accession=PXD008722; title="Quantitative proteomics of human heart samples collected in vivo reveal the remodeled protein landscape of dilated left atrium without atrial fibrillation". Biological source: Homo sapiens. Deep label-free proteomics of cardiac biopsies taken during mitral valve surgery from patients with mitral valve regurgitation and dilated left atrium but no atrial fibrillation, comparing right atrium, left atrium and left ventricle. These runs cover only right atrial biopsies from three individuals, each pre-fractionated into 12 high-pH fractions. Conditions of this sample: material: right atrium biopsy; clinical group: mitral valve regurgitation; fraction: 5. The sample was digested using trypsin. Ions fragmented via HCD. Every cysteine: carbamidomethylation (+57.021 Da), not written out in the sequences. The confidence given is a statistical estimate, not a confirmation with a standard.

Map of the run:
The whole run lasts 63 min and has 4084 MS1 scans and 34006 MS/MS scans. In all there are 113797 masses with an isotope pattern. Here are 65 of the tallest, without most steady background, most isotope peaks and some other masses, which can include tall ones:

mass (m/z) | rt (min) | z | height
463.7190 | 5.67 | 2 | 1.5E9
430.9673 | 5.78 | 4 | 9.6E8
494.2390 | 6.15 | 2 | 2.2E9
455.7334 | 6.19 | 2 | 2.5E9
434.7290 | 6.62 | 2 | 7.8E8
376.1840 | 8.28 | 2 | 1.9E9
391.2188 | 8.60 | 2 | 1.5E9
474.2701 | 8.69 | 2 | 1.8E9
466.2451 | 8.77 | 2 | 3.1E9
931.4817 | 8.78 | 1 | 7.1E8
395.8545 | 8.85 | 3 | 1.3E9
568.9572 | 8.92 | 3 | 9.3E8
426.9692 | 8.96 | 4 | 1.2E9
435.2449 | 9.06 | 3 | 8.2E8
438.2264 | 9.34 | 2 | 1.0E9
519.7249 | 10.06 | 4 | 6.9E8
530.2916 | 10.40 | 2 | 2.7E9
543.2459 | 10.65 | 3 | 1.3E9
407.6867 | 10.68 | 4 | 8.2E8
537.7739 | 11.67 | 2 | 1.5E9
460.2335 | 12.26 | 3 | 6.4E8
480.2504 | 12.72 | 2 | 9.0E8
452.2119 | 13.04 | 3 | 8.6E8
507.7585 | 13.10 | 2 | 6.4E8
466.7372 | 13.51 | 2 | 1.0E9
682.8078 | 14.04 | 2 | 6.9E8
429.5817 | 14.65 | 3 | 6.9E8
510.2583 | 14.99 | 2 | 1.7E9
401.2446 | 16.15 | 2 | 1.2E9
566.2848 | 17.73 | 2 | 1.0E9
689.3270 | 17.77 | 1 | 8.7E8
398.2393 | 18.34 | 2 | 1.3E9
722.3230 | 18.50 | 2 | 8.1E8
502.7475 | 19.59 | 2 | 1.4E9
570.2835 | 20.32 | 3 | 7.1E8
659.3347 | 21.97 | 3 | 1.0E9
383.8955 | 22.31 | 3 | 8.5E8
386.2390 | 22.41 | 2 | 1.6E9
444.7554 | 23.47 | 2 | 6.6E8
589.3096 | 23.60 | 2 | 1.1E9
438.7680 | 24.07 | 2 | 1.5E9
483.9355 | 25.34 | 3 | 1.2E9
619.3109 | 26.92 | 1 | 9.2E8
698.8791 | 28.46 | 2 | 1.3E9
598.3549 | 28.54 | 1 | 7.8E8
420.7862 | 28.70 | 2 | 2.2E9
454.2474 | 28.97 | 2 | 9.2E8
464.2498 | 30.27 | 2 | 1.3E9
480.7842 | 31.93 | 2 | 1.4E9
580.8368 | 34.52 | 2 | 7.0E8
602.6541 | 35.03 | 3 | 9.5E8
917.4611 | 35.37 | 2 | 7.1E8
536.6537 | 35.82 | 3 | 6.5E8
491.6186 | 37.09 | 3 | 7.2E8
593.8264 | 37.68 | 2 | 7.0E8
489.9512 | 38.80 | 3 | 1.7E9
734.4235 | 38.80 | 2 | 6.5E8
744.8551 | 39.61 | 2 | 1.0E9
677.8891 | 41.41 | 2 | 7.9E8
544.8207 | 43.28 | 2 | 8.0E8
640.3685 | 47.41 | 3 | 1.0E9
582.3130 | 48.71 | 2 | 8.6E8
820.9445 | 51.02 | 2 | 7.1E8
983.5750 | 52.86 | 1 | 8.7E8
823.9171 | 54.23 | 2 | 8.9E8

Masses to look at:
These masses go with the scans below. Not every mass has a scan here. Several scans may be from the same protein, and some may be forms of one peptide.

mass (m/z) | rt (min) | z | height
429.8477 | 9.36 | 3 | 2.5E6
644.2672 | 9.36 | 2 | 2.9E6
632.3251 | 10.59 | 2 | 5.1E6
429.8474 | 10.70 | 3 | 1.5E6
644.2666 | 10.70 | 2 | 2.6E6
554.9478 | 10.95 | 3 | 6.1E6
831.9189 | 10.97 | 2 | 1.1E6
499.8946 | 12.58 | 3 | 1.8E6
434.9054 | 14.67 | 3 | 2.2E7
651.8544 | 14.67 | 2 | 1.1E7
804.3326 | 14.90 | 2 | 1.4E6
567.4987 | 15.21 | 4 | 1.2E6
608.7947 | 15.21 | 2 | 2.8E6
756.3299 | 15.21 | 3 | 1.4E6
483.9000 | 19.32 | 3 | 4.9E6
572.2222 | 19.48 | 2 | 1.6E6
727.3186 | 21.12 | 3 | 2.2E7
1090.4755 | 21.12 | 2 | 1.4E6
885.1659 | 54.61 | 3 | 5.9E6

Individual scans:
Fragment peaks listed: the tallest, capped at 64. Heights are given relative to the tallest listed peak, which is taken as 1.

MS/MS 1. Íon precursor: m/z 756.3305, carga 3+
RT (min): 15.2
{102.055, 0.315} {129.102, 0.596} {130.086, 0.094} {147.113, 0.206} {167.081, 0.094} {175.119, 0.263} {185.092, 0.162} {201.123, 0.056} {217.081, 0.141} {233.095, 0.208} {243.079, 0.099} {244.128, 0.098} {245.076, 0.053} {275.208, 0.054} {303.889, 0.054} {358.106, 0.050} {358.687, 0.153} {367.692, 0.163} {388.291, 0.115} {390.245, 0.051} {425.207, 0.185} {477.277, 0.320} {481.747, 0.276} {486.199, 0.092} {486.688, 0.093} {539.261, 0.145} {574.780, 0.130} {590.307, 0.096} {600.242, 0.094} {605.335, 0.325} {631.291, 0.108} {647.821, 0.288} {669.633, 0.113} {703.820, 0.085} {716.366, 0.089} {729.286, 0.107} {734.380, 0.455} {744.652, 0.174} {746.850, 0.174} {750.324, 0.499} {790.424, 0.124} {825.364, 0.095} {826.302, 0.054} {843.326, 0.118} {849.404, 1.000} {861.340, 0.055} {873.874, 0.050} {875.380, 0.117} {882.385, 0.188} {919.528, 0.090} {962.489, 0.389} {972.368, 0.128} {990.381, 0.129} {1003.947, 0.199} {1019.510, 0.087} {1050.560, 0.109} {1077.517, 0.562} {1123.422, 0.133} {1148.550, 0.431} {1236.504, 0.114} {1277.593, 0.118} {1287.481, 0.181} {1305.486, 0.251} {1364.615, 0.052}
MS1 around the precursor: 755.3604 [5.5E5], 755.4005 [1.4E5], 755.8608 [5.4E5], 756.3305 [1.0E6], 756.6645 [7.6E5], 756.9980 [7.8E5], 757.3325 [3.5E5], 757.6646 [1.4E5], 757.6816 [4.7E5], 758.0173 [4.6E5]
Top hit: EMDKNENEEADLDEQSSKR
Reliability: 99%
Ion assignments: {"y7": 849.404, "y9": 1077.517, "prec-H2O^3": 750.324, "y6": 734.380, "y10": 1148.550, "y8": 962.489, "y5": 605.335, "y4": 477.277, "a1": 102.055, "y8^2": 481.747, "y1": 175.119, "b11": 1305.486, "a2": 233.095, "y17^2": 1003.947, "y15^2": 882.385, "y7^2": 425.207, "b11-H2O": 1287.481, "y6^2": 367.692, "y6-H2O^2": 358.687, "y9^2": 539.261, "int DE-CO": 217.081, "y10^2": 574.780, "b8": 990.381, "b8-H2O": 972.368, "b7-H2O": 843.326, "y11": 1277.593, "y17^3": 669.633, "y16^3": 631.291, "b6-H2O": 729.286, "b2-H2O": 243.079, "int DK": 244.128, "y14^2": 825.364, "b5-H2O": 600.242, "b8-H2O^2": 486.688, "b4-H2O": 486.199, "y6-H2O": 716.366, "y12^2": 703.820, "b7": 861.340, "int DE": 245.076, "y3": 390.245, "y15-NH3^2": 873.874, "b3-H2O": 358.106}

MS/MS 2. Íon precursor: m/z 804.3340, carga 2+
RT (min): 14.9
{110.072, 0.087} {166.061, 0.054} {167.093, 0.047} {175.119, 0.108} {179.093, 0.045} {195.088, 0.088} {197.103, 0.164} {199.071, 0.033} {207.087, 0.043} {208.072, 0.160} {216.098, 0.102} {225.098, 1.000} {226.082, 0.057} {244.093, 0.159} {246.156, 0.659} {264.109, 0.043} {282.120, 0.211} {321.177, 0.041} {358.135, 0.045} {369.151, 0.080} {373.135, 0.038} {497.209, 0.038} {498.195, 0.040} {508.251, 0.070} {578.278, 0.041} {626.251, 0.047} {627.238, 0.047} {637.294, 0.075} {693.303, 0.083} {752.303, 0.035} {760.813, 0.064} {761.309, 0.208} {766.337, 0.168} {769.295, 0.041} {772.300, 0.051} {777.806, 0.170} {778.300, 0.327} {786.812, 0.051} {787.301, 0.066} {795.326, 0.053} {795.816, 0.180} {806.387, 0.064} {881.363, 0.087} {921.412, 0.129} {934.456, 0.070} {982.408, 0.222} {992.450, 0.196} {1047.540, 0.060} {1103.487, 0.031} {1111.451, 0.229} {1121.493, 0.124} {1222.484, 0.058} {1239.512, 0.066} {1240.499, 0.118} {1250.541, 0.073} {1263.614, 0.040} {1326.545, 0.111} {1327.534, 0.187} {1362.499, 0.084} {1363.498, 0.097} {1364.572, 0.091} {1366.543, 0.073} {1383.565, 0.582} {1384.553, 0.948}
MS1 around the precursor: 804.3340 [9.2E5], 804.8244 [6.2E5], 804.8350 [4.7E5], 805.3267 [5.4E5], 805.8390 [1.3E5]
Top hit: NENEEADLDEQSSK
Reliability: 99%
Ion assignments: {"y9": 992.450, "prec-NH3^2": 795.816, "b2": 244.093, "y8": 921.412, "y10": 1121.493, "a2": 216.098, "y12": 1364.572, "y6": 693.303, "y11": 1250.541, "y7": 806.387, "b2-H2O": 226.082, "prec-H2O^2": 795.326, "b3": 358.135, "y5": 578.278, "y3": 321.177, "y10-H2O": 1103.487}

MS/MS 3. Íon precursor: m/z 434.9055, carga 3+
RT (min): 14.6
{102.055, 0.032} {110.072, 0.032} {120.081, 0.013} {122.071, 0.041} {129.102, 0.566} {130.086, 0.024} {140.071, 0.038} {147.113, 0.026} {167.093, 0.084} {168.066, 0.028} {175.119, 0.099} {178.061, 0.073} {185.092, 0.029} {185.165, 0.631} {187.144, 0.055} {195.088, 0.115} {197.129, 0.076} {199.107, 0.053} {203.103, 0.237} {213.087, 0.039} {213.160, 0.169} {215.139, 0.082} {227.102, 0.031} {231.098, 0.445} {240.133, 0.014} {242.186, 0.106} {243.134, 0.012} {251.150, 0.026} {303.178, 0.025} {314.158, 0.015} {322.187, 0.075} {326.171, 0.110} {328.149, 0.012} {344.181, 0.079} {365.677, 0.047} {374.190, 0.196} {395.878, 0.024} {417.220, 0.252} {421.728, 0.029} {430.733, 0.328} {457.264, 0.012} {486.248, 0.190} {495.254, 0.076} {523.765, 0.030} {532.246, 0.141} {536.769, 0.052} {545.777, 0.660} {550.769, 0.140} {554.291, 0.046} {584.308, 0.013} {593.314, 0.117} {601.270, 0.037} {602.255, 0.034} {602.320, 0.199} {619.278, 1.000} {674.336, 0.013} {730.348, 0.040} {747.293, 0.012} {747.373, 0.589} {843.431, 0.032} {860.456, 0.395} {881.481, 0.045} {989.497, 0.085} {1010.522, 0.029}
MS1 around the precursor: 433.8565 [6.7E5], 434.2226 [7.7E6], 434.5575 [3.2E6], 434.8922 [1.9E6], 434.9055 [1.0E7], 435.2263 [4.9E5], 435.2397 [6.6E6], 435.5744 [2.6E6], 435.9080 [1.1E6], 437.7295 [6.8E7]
Top hit: VLTELKSDNQR
Reliability: 99%
Ion assignments: {"y5": 619.278, "y9^2": 545.777, "a2": 185.165, "y6": 747.373, "int TE": 231.098, "y7": 860.456, "y7^2": 430.733, "y3": 417.220, "int TE-CO": 203.103, "y10^2": 602.320, "y6^2": 374.190, "y8-H2O^2": 486.248, "b2": 213.160, "y4": 532.246, "y10-H2O^2": 593.314, "int LTE-H2O": 326.171, "int LK": 242.186, "y1": 175.119, "y8": 989.497, "int LT": 215.139, "int LTE": 344.181, "y8^2": 495.254, "int LT-H2O": 197.129, "int LT-CO": 187.144, "y9-H2O^2": 536.769, "y6-NH3^2": 365.677, "y6-NH3": 730.348, "int TE-H2O": 213.087, "y5-H2O": 601.270, "y5-NH3": 602.255, "y7-NH3": 843.431, "imm(E)": 102.055, "y7-H2O^2": 421.728, "y2": 303.178, "int EL": 243.134, "int LTEL": 457.264}

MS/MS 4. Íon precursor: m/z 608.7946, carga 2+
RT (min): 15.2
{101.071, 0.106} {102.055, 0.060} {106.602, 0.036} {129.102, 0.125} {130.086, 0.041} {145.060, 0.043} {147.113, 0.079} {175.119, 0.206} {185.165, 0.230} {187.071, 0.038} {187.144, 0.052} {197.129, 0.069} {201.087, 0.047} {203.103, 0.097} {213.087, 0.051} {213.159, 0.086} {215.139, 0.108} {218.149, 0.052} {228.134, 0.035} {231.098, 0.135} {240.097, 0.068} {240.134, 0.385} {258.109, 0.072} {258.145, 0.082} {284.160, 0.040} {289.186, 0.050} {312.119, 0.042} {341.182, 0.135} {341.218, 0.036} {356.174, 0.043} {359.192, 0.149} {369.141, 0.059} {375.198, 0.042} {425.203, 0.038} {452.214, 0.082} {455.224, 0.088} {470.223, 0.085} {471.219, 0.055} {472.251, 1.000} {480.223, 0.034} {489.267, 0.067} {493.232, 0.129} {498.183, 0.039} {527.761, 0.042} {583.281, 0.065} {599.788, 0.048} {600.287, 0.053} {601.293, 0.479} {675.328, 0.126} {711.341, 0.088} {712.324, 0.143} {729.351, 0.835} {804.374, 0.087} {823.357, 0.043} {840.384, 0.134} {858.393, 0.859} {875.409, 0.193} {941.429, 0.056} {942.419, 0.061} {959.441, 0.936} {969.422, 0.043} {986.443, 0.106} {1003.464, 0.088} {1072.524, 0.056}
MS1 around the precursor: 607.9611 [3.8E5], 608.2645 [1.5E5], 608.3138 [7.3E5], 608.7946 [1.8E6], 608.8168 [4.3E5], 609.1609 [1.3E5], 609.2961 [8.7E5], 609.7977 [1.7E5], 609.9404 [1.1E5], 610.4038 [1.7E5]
Top hit: GSLTEQEPAER
Reliability: 99%
Ion assignments: {"y4": 472.251, "y8": 959.441, "y7": 858.393, "y6": 729.351, "y5": 601.293, "b3-H2O": 240.134, "y1": 175.119, "b4": 359.192, "y6-NH3": 712.324, "b4-H2O": 341.182, "int TE": 231.098, "y7-H2O": 840.384, "int LT": 215.139, "imm(Q)": 101.071, "int TE-CO": 203.103, "y6-H2O": 711.341, "y4-NH3": 455.224, "b5-H2O": 470.223, "b3": 258.145, "int EQ": 258.109, "int LT-H2O": 197.129, "int EQ-H2O": 240.097, "y5-H2O": 583.281, "y8-NH3": 942.419, "imm(E)": 102.055, "y8-H2O": 941.429, "y9": 1072.524, "y8-H2O^2": 471.219, "prec-H2O^2 isotope": 600.287, "int LT-CO": 187.144, "int TE-H2O": 213.087, "prec-H2O^2": 599.788, "int AE": 201.087, "y6-H2O^2": 356.174, "b2": 145.060, "y9-H2O^2": 527.761, "y3": 375.198, "y8^2": 480.223}

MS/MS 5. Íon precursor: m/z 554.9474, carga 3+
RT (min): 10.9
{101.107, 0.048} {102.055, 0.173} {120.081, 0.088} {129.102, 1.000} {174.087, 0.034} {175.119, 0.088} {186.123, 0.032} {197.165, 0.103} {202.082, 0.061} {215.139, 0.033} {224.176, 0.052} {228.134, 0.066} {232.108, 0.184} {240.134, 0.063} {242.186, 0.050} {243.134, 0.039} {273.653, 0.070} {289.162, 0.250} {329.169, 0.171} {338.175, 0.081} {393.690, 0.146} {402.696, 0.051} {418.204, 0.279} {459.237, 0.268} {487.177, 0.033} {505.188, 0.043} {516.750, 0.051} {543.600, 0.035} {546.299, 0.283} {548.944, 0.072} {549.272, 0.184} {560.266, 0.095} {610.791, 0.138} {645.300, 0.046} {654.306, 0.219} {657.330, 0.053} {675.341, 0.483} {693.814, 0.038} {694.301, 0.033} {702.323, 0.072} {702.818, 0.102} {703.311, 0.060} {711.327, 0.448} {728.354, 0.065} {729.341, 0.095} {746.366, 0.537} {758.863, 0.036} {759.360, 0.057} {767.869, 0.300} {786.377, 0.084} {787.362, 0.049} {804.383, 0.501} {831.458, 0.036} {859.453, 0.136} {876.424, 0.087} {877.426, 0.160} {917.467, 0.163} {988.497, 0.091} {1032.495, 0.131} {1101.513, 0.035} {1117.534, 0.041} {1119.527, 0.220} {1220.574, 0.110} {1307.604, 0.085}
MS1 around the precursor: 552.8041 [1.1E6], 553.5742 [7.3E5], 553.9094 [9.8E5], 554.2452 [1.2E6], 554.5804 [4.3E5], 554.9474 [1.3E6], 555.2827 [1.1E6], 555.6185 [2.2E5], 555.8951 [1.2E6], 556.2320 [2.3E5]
Top hit: KLNSTSDIEEKENR
Reliability: 99%
Ion assignments: {"b7": 746.366, "y6": 804.383, "y5": 675.341, "y12^2": 711.327, "y13^2": 767.869, "y4": 546.299, "y3": 418.204, "y7^2": 459.237, "y2": 289.162, "y9": 1119.527, "y11^2": 654.306, "prec-NH3^3": 549.272, "imm(E)": 102.055, "y5-H2O^2": 329.169, "y7": 917.467, "y6-H2O^2": 393.690, "y10^2": 610.791, "b8": 859.453, "y8": 1032.495, "y10": 1220.574, "y12-NH3^2": 702.818, "b7-NH3": 729.341, "y9^2": 560.266, "b9": 988.497, "y1": 175.119, "y11": 1307.604, "y6-H2O": 786.377, "y5^2": 338.175, "prec-H2O^3": 548.944, "y12-H2O^2": 702.323, "y4^2": 273.653, "int LN": 228.134, "b7-H2O": 728.354, "int NS": 202.082, "y13-NH3^2": 759.360, "y5-H2O": 657.330, "b2-H2O": 224.176, "y6^2": 402.696, "y8^2": 516.750, "b2": 242.186, "y6-NH3": 787.362, "a1": 101.107, "y11-H2O^2": 645.300, "b10": 1117.534, "int IE": 243.134, "y13-H2O^2": 758.863, "a8": 831.458, "y9-H2O": 1101.513, "int NS-CO": 174.087, "int IE-CO": 215.139}

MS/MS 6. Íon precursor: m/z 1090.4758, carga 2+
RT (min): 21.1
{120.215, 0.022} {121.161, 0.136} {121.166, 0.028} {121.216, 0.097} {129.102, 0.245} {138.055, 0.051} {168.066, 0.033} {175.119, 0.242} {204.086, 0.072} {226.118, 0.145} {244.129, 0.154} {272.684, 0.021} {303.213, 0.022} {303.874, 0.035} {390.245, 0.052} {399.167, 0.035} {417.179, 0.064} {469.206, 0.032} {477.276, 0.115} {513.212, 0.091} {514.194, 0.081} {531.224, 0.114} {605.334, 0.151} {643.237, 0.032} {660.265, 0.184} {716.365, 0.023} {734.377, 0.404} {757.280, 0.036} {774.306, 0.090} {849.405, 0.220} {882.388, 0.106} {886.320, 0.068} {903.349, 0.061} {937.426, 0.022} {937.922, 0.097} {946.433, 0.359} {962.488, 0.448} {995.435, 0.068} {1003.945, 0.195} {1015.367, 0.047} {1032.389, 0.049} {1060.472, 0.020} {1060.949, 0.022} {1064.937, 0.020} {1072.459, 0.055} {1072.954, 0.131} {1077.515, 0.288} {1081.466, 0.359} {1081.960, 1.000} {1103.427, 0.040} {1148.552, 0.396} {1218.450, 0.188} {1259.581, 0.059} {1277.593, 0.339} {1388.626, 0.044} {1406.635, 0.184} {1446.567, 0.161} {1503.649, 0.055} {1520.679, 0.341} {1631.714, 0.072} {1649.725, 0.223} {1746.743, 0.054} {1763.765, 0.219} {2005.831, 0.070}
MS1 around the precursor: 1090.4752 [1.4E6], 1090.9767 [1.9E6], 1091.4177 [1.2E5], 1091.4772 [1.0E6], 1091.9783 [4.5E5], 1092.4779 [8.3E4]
Against scan 1, the neutral mass is about 87.03 Da lighter. Recurring here: scan 1's y6, y7, y8, y9, y10, y11, y15^2 and y17^2. Shifted by that mass: that scan's b7 to 774.306 (b6 here), b8 to 903.349 (b7 here), b11 to 1218.450 (b10 here).
Top hit: [Acetyl]-MDKNENEEADLDEQSSKR
Reliability: 99%
Ion assignments: {"prec-NH3^2": 1081.960, "y8": 962.488, "y6": 734.377, "y10": 1148.552, "prec-H2O^2": 1081.466, "y16^2": 946.433, "y13": 1520.679, "y11": 1277.593, "y9": 1077.515, "y1": 175.119, "y14": 1649.725, "y7": 849.405, "y15": 1763.765, "y17^2": 1003.945, "b10": 1218.450, "b5": 660.265, "y12": 1406.635, "b12": 1446.567, "int DK": 244.129, "y5": 605.334, "y4": 477.276, "b4": 531.224, "y15^2": 882.388, "y16-NH3^2": 937.922, "b4-H2O": 513.212, "b6": 774.306, "b4-NH3": 514.194, "y14-H2O": 1631.714, "b17": 2005.831, "y17-NH3^2": 995.435, "b7-NH3": 886.320, "b3": 417.179, "b7": 903.349, "y11-H2O": 1259.581, "y13-NH3": 1503.649, "y15-NH3": 1746.743, "y3": 390.245, "b8": 1032.389, "b8-NH3": 1015.367, "y12-H2O": 1388.626, "b9": 1103.427, "b6-NH3": 757.280, "b3-H2O": 399.167, "b5-NH3": 643.237, "y6-H2O": 716.365, "y2": 303.213, "y16-H2O^2": 937.426}

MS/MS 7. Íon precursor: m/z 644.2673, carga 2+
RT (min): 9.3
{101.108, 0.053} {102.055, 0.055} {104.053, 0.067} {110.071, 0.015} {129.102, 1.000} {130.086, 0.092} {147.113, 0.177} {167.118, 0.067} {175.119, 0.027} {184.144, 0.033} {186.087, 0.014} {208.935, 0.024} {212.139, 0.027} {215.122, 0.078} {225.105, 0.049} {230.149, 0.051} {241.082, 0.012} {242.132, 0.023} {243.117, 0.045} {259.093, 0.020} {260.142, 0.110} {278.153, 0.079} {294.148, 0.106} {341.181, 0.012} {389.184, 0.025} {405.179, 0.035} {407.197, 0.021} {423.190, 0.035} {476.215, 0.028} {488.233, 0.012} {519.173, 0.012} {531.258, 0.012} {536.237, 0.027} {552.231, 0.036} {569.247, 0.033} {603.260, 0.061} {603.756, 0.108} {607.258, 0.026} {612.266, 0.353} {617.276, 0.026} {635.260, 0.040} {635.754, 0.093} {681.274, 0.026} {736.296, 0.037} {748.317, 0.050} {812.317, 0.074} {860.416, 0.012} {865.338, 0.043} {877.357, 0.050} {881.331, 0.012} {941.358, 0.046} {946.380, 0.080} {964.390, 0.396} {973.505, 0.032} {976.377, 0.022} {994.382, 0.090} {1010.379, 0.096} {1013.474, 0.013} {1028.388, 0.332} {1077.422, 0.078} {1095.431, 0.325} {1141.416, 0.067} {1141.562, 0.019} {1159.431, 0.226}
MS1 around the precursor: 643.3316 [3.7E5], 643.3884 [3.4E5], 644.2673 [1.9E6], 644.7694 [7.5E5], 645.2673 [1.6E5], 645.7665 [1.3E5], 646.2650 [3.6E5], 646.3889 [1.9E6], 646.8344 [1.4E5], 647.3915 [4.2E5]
Top hit: KMSEMEEEM[Oxidation]K
Reliability: 99%
Ion assignments: {"y1-H2O": 129.102, "y8-CH4SO": 964.390, "prec-CH4SO^2": 612.266, "y8": 1028.388, "y9-CH4SO": 1095.431, "y9": 1159.431, "y1": 147.113, "b2": 260.142, "y2": 294.148, "y8-H2O": 1010.379, "prec-NH3^2": 635.754, "y1-NH3": 130.086, "b8": 994.382, "b9-CH4SO": 1077.422, "y6": 812.317, "b9": 1141.416, "imm(M)": 104.053, "imm(E)": 102.055, "a1": 101.108, "y2-CH4SO": 230.149, "y7-CH4SO": 877.357, "y6-CH4SO": 748.317, "y7": 941.358, "b2-NH3": 243.117, "b7": 865.338, "prec-H2O^2": 635.260, "b6": 736.296, "y4": 552.231, "y3": 423.190, "y3-H2O": 405.179, "b4": 476.215, "b5": 607.258, "y5-CH4SO": 617.276, "y5": 681.274, "b2-H2O": 242.132, "b8-H2O": 976.377, "y4-CH4SO": 488.233, "int EMEE": 519.173}

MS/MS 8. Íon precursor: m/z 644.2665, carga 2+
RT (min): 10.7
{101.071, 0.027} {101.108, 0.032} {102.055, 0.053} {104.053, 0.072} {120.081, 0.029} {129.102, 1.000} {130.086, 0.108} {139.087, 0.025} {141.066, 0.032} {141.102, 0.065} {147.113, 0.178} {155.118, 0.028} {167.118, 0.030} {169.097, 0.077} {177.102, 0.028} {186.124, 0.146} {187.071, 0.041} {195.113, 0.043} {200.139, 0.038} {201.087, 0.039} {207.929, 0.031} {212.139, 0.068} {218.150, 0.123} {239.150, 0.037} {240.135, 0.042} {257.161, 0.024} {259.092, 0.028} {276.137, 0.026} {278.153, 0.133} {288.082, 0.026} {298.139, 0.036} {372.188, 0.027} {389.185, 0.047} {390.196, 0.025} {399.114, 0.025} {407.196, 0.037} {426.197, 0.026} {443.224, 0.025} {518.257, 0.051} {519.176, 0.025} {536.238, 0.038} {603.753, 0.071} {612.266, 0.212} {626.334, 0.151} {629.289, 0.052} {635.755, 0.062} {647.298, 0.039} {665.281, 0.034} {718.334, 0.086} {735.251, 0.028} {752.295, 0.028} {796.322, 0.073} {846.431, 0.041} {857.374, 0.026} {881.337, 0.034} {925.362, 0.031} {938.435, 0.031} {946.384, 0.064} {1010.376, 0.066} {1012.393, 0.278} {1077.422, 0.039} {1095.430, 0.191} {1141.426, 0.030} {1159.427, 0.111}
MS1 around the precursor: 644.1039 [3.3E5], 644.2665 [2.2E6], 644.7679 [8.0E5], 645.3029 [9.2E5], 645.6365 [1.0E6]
Same precursor as scan 7. A modification may sit on another residue here, which would move the fragments between the two sites. Recurring here: that scan's b9, y1 and y9.
Top hit: KM[Oxidation]SEMEEEMK
Reliability: 99%
Ion assignments: {"y1-H2O": 129.102, "y8": 1012.393, "prec-CH4SO^2": 612.266, "y9-CH4SO": 1095.430, "y1": 147.113, "y2": 278.153, "y9": 1159.427, "y1-NH3": 130.086, "y6": 796.322, "imm(M)": 104.053, "b2-CH4SO": 212.139, "b8": 1010.376, "b8-CH4SO": 946.384, "prec-NH3^2": 635.755, "imm(E)": 102.055, "y3-H2O": 389.185, "b9-CH4SO": 1077.422, "y4": 536.238, "y3": 407.196, "y5": 665.281, "b7": 881.337, "a1": 101.108, "y7": 925.362, "b9": 1141.426, "b6": 752.295, "b2": 276.137, "int EMEE": 519.176}

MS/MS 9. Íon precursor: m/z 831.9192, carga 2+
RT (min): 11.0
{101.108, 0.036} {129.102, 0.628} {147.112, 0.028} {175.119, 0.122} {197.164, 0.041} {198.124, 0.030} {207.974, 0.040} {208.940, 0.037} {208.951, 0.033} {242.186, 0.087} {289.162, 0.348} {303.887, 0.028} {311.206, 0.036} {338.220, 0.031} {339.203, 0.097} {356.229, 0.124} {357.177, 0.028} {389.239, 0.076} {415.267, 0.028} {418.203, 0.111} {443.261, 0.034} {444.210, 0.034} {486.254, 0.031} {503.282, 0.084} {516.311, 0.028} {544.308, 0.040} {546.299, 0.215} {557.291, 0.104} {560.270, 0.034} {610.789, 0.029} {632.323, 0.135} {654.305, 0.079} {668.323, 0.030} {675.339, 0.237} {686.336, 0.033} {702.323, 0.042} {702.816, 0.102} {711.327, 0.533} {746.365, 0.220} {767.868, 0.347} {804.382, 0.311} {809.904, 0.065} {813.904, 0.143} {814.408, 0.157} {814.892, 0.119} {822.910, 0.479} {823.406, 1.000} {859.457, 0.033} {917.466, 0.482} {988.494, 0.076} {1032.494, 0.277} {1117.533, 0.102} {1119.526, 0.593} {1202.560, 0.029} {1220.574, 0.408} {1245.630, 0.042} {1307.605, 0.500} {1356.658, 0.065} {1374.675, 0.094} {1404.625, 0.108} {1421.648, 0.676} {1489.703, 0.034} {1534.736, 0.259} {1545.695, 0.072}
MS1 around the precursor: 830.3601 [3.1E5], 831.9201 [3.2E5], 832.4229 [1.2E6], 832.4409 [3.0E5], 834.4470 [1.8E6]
Same neutral mass as scan 5, at another charge and at about the same time. Recurring here: that scan's y9, y9^2, y10, y10^2, y11, y11^2, y12^2 and y13^2.
Top hit: KLNSTSDIEEKENR
Reliability: 99%
Ion assignments: {"prec-NH3^2": 823.406, "y12": 1421.648, "y9": 1119.526, "y12^2": 711.327, "y11": 1307.605, "y7": 917.466, "prec-H2O^2": 822.910, "y10": 1220.574, "y2": 289.162, "y13^2": 767.868, "y6": 804.382, "y8": 1032.494, "y13": 1534.736, "y5": 675.339, "b7": 746.365, "y4": 546.299, "b3": 356.229, "y1": 175.119, "y3": 418.203, "y12-NH3": 1404.625, "b10": 1117.533, "y12-NH3^2": 702.816, "b3-NH3": 339.203, "b12": 1374.675, "b2": 242.186, "y11^2": 654.305, "b9": 988.494, "b12-H2O": 1356.658, "y12-H2O^2": 702.323, "b11": 1245.630, "b5": 544.308, "a1": 101.108, "y9^2": 560.270, "b4": 443.261, "b8": 859.457, "b3-H2O": 338.220, "y10-H2O": 1202.560, "y10^2": 610.789, "a5": 516.311, "a4": 415.267}

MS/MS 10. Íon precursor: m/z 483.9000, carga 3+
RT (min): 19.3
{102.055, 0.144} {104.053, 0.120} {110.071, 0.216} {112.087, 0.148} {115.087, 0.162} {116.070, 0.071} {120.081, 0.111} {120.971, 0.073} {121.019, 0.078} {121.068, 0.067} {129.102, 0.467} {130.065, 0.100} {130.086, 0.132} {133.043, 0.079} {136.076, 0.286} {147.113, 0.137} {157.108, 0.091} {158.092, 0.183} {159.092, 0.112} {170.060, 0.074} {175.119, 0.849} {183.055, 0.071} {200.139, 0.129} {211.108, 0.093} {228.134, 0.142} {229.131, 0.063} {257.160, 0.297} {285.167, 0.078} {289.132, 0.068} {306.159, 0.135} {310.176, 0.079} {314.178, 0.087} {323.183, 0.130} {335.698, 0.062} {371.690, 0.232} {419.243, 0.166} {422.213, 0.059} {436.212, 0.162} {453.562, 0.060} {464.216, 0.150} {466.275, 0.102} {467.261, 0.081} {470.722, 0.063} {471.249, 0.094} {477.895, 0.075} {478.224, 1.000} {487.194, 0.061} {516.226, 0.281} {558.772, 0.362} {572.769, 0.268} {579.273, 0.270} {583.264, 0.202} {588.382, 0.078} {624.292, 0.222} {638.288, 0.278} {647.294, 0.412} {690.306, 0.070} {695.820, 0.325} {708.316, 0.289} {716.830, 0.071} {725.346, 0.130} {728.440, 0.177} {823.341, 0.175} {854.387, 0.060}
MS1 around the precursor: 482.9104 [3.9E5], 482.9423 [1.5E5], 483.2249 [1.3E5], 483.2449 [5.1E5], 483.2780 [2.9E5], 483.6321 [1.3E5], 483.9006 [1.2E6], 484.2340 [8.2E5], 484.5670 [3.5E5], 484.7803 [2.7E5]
Top hit: RQWRDECLMR
Reliability: 99%
Ion assignments: {"prec-NH3^3": 478.224, "y1": 175.119, "y9^2": 647.294, "y5": 708.316, "b7^2": 516.226, "b9^2": 638.288, "y4": 579.273, "b8^2": 572.769, "b5^2": 371.690, "y8^2": 583.264, "y1-NH3": 158.092, "y6": 823.341, "y3": 419.243, "b6^2": 436.212, "imm(R-NH3)": 112.087, "imm(E)": 102.055, "y2": 306.159, "b5-NH3": 725.346, "imm(M)": 104.053, "imm(W)": 159.092, "b3": 471.249, "y1-H2O": 157.108, "b4^2": 314.178, "imm(C(cam))": 133.043, "b2": 285.167, "prec-H2O^3": 477.895, "y5-H2O": 690.306, "y2-NH3": 289.132, "b6-NH3": 854.387}

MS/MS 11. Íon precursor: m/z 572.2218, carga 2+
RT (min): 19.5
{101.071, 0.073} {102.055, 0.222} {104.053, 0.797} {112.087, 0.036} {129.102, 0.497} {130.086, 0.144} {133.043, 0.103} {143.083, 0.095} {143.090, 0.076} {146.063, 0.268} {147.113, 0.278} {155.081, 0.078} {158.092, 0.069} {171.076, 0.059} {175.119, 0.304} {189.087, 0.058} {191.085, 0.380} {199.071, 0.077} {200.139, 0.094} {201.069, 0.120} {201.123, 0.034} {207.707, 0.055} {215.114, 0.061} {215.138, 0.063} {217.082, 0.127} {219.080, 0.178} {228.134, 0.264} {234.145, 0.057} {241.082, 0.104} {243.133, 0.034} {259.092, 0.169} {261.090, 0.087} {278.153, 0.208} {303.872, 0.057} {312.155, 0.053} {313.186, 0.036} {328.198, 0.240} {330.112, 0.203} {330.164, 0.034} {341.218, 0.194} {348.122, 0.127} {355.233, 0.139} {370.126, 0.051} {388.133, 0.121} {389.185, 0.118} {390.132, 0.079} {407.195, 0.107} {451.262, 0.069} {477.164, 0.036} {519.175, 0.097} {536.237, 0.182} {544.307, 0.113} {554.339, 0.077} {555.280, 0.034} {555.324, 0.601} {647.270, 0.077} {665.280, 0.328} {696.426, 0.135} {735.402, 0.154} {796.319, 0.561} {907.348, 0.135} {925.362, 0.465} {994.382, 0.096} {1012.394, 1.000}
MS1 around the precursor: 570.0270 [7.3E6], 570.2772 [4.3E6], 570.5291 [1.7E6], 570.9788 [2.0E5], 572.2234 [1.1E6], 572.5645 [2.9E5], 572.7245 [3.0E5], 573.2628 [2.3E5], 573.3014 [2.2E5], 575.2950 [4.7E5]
Against scan 8, this peptide measures about 144.09 Da lighter. The peaks in common include scan 8's y1, y2, y3, y4, y5, y6, y7 and y8.
Top hit: MSEMEEEMK
Reliability: 99%
Ion assignments: {"y8": 1012.394, "imm(M)": 104.053, "y6": 796.319, "y1-H2O": 129.102, "y7": 925.362, "a2": 191.085, "y5": 665.280, "y1": 147.113, "imm(E)": 102.055, "y2": 278.153, "b3-H2O": 330.112, "y4": 536.237, "b2": 219.080, "int EE": 259.092, "y1-NH3": 130.086, "y7-H2O": 907.348, "int SE": 217.082, "b3": 348.122, "int EEE": 388.133, "b2-H2O": 201.069, "y3-H2O": 389.185, "y3": 407.195, "int EE-H2O": 241.082, "int EMEE": 519.175, "y8-H2O": 994.382, "int EM": 261.090, "int EME": 390.132, "int SE-H2O": 199.071, "y5-H2O": 647.270, "int SE-CO": 189.087, "int EEE-H2O": 370.126, "int SEME": 477.164}

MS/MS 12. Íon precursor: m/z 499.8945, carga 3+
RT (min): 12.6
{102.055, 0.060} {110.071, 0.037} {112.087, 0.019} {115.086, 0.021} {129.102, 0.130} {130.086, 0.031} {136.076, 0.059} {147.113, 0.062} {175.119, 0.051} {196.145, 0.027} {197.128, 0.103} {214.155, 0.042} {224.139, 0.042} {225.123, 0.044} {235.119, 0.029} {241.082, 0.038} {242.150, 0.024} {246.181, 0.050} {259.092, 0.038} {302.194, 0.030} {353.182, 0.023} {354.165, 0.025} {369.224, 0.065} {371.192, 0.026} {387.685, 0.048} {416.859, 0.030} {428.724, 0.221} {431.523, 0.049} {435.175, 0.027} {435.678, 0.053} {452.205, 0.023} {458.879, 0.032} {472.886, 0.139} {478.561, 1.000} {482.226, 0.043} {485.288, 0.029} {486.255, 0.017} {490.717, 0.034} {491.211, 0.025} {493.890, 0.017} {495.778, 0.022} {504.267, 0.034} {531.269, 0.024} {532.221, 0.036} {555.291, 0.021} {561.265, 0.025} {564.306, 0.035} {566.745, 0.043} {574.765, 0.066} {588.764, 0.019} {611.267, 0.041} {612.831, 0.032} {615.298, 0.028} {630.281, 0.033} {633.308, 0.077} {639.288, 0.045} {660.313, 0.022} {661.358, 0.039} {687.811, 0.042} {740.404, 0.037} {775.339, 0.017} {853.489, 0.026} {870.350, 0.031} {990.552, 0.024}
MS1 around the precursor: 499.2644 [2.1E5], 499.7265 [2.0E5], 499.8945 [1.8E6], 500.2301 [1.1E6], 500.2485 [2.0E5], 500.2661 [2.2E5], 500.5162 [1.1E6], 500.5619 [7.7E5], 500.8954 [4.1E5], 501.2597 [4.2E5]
Top hit: RQW[Dioxidation]RDECLM[Oxidation]R
Reliability: 35%
Also possible: another sequence or form, 65%
Ion assignments: {"prec-CH4SO^3": 478.561, "imm(E)": 102.055, "y1": 175.119, "b5^2": 387.685, "b7^2": 532.221, "y4-CH4SO": 531.269, "b6^2": 452.205, "y5-CH4SO": 660.313, "b8^2": 588.764, "imm(R-NH3)": 112.087, "prec-H2O^3": 493.890, "y6-CH4SO": 775.339}

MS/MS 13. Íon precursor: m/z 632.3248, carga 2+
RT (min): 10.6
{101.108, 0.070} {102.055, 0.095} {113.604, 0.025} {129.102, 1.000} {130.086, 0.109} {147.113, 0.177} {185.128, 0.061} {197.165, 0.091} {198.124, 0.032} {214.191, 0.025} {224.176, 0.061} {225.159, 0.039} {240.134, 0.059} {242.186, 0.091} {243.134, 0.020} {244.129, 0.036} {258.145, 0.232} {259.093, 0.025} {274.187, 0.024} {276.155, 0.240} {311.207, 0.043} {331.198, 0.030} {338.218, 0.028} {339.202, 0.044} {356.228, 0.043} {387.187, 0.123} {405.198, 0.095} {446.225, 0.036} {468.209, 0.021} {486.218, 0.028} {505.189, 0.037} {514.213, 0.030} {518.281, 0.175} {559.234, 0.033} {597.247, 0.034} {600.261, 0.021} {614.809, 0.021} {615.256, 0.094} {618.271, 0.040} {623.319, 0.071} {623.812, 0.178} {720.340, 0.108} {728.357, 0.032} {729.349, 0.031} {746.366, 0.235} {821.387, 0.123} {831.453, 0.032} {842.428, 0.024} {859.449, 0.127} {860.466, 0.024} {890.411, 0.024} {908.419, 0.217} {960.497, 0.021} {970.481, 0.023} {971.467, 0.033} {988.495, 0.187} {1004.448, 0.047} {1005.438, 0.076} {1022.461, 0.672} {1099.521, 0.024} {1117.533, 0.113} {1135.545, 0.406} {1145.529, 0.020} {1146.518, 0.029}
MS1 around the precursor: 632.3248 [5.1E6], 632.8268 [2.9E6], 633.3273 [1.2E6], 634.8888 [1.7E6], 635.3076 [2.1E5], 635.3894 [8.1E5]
Against scan 5, the neutral mass is about 399.19 Da lighter. Recurring here: scan 5's b2, b7, b8, b9 and b10. Moved by the same mass: scan 5's y4 to 147.113 (y1 here), y5 to 276.155 (y2 here), y6 to 405.198 (y3 here), y7 to 518.281 (y4 here), y9 to 720.340 (y6 here).
Top hit: KLNSTSDIEEK
Reliability: 99%
Ion assignments: {"y1-H2O": 129.102, "y9": 1022.461, "y10": 1135.545, "y2": 276.155, "b7": 746.366, "y2-H2O": 258.145, "y8": 908.419, "b9": 988.495, "prec-NH3^2": 623.812, "y1": 147.113, "y4": 518.281, "b8": 859.449, "y3-H2O": 387.187, "y7": 821.387, "b10": 1117.533, "y1-NH3": 130.086, "y6": 720.340, "imm(E)": 102.055, "y3": 405.198, "b2": 242.186, "y9-NH3": 1005.438, "prec-H2O^2": 623.319, "a1": 101.108, "b2-H2O": 224.176, "y9-H2O": 1004.448, "b3-NH3": 339.202, "b3": 356.228, "b2-NH3": 225.159, "b9-NH3": 971.467, "a8": 831.453, "b7-H2O": 728.357, "b3-H2O": 338.218, "a2": 214.191, "int EE": 259.093, "y8-H2O": 890.411, "b10-H2O": 1099.521, "b8-NH3": 842.428, "b9-H2O": 970.481, "a9": 960.497, "int IE": 243.134}

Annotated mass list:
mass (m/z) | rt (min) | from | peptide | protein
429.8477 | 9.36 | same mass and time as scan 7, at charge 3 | KMSEMEEEM[Oxidation]K | PPP1R12B
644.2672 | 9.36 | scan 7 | KMSEMEEEM[Oxidation]K | PPP1R12B
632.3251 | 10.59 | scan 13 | KLNSTSDIEEK | PPP1R12B
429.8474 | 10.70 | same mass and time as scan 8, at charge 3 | KM[Oxidation]SEMEEEMK | PPP1R12B
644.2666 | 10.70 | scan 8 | KM[Oxidation]SEMEEEMK | PPP1R12B
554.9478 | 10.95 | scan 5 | KLNSTSDIEEKENR | PPP1R12B
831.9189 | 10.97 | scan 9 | KLNSTSDIEEKENR | PPP1R12B
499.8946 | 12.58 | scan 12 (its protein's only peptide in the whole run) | RQW[Dioxidation]RDECLM[Oxidation]R (only a guess) | CRYL1, if the peptide is right (rests on one peptide)
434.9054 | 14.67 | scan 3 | VLTELKSDNQR | PPP1R12B
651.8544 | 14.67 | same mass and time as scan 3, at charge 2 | VLTELKSDNQR | PPP1R12B
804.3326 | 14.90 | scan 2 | NENEEADLDEQSSK | PPP1R12B
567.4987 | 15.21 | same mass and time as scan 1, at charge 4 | EMDKNENEEADLDEQSSKR | PPP1R12B
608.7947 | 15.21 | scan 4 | GSLTEQEPAER | PPP1R12B
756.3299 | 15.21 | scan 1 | EMDKNENEEADLDEQSSKR | PPP1R12B
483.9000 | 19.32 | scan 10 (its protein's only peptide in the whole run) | RQWRDECLMR | CRYL1 (rests on one peptide)
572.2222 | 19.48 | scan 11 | MSEMEEEMK | PPP1R12B
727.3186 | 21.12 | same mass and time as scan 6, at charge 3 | [Acetyl]-MDKNENEEADLDEQSSKR | PPP1R12B
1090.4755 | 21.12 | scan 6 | [Acetyl]-MDKNENEEADLDEQSSKR | PPP1R12B
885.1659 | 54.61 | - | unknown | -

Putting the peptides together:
- Scans 1, 2, 3, 4, 5, 6, 7, 8, 9, 11 and 13: 9 peptides of Protein phosphatase 1 regulatory subunit 12B (PPP1R12B, O60237). These scans cover residues 28-38, 501-514, 774-792 and 945-965 of its 982 residues.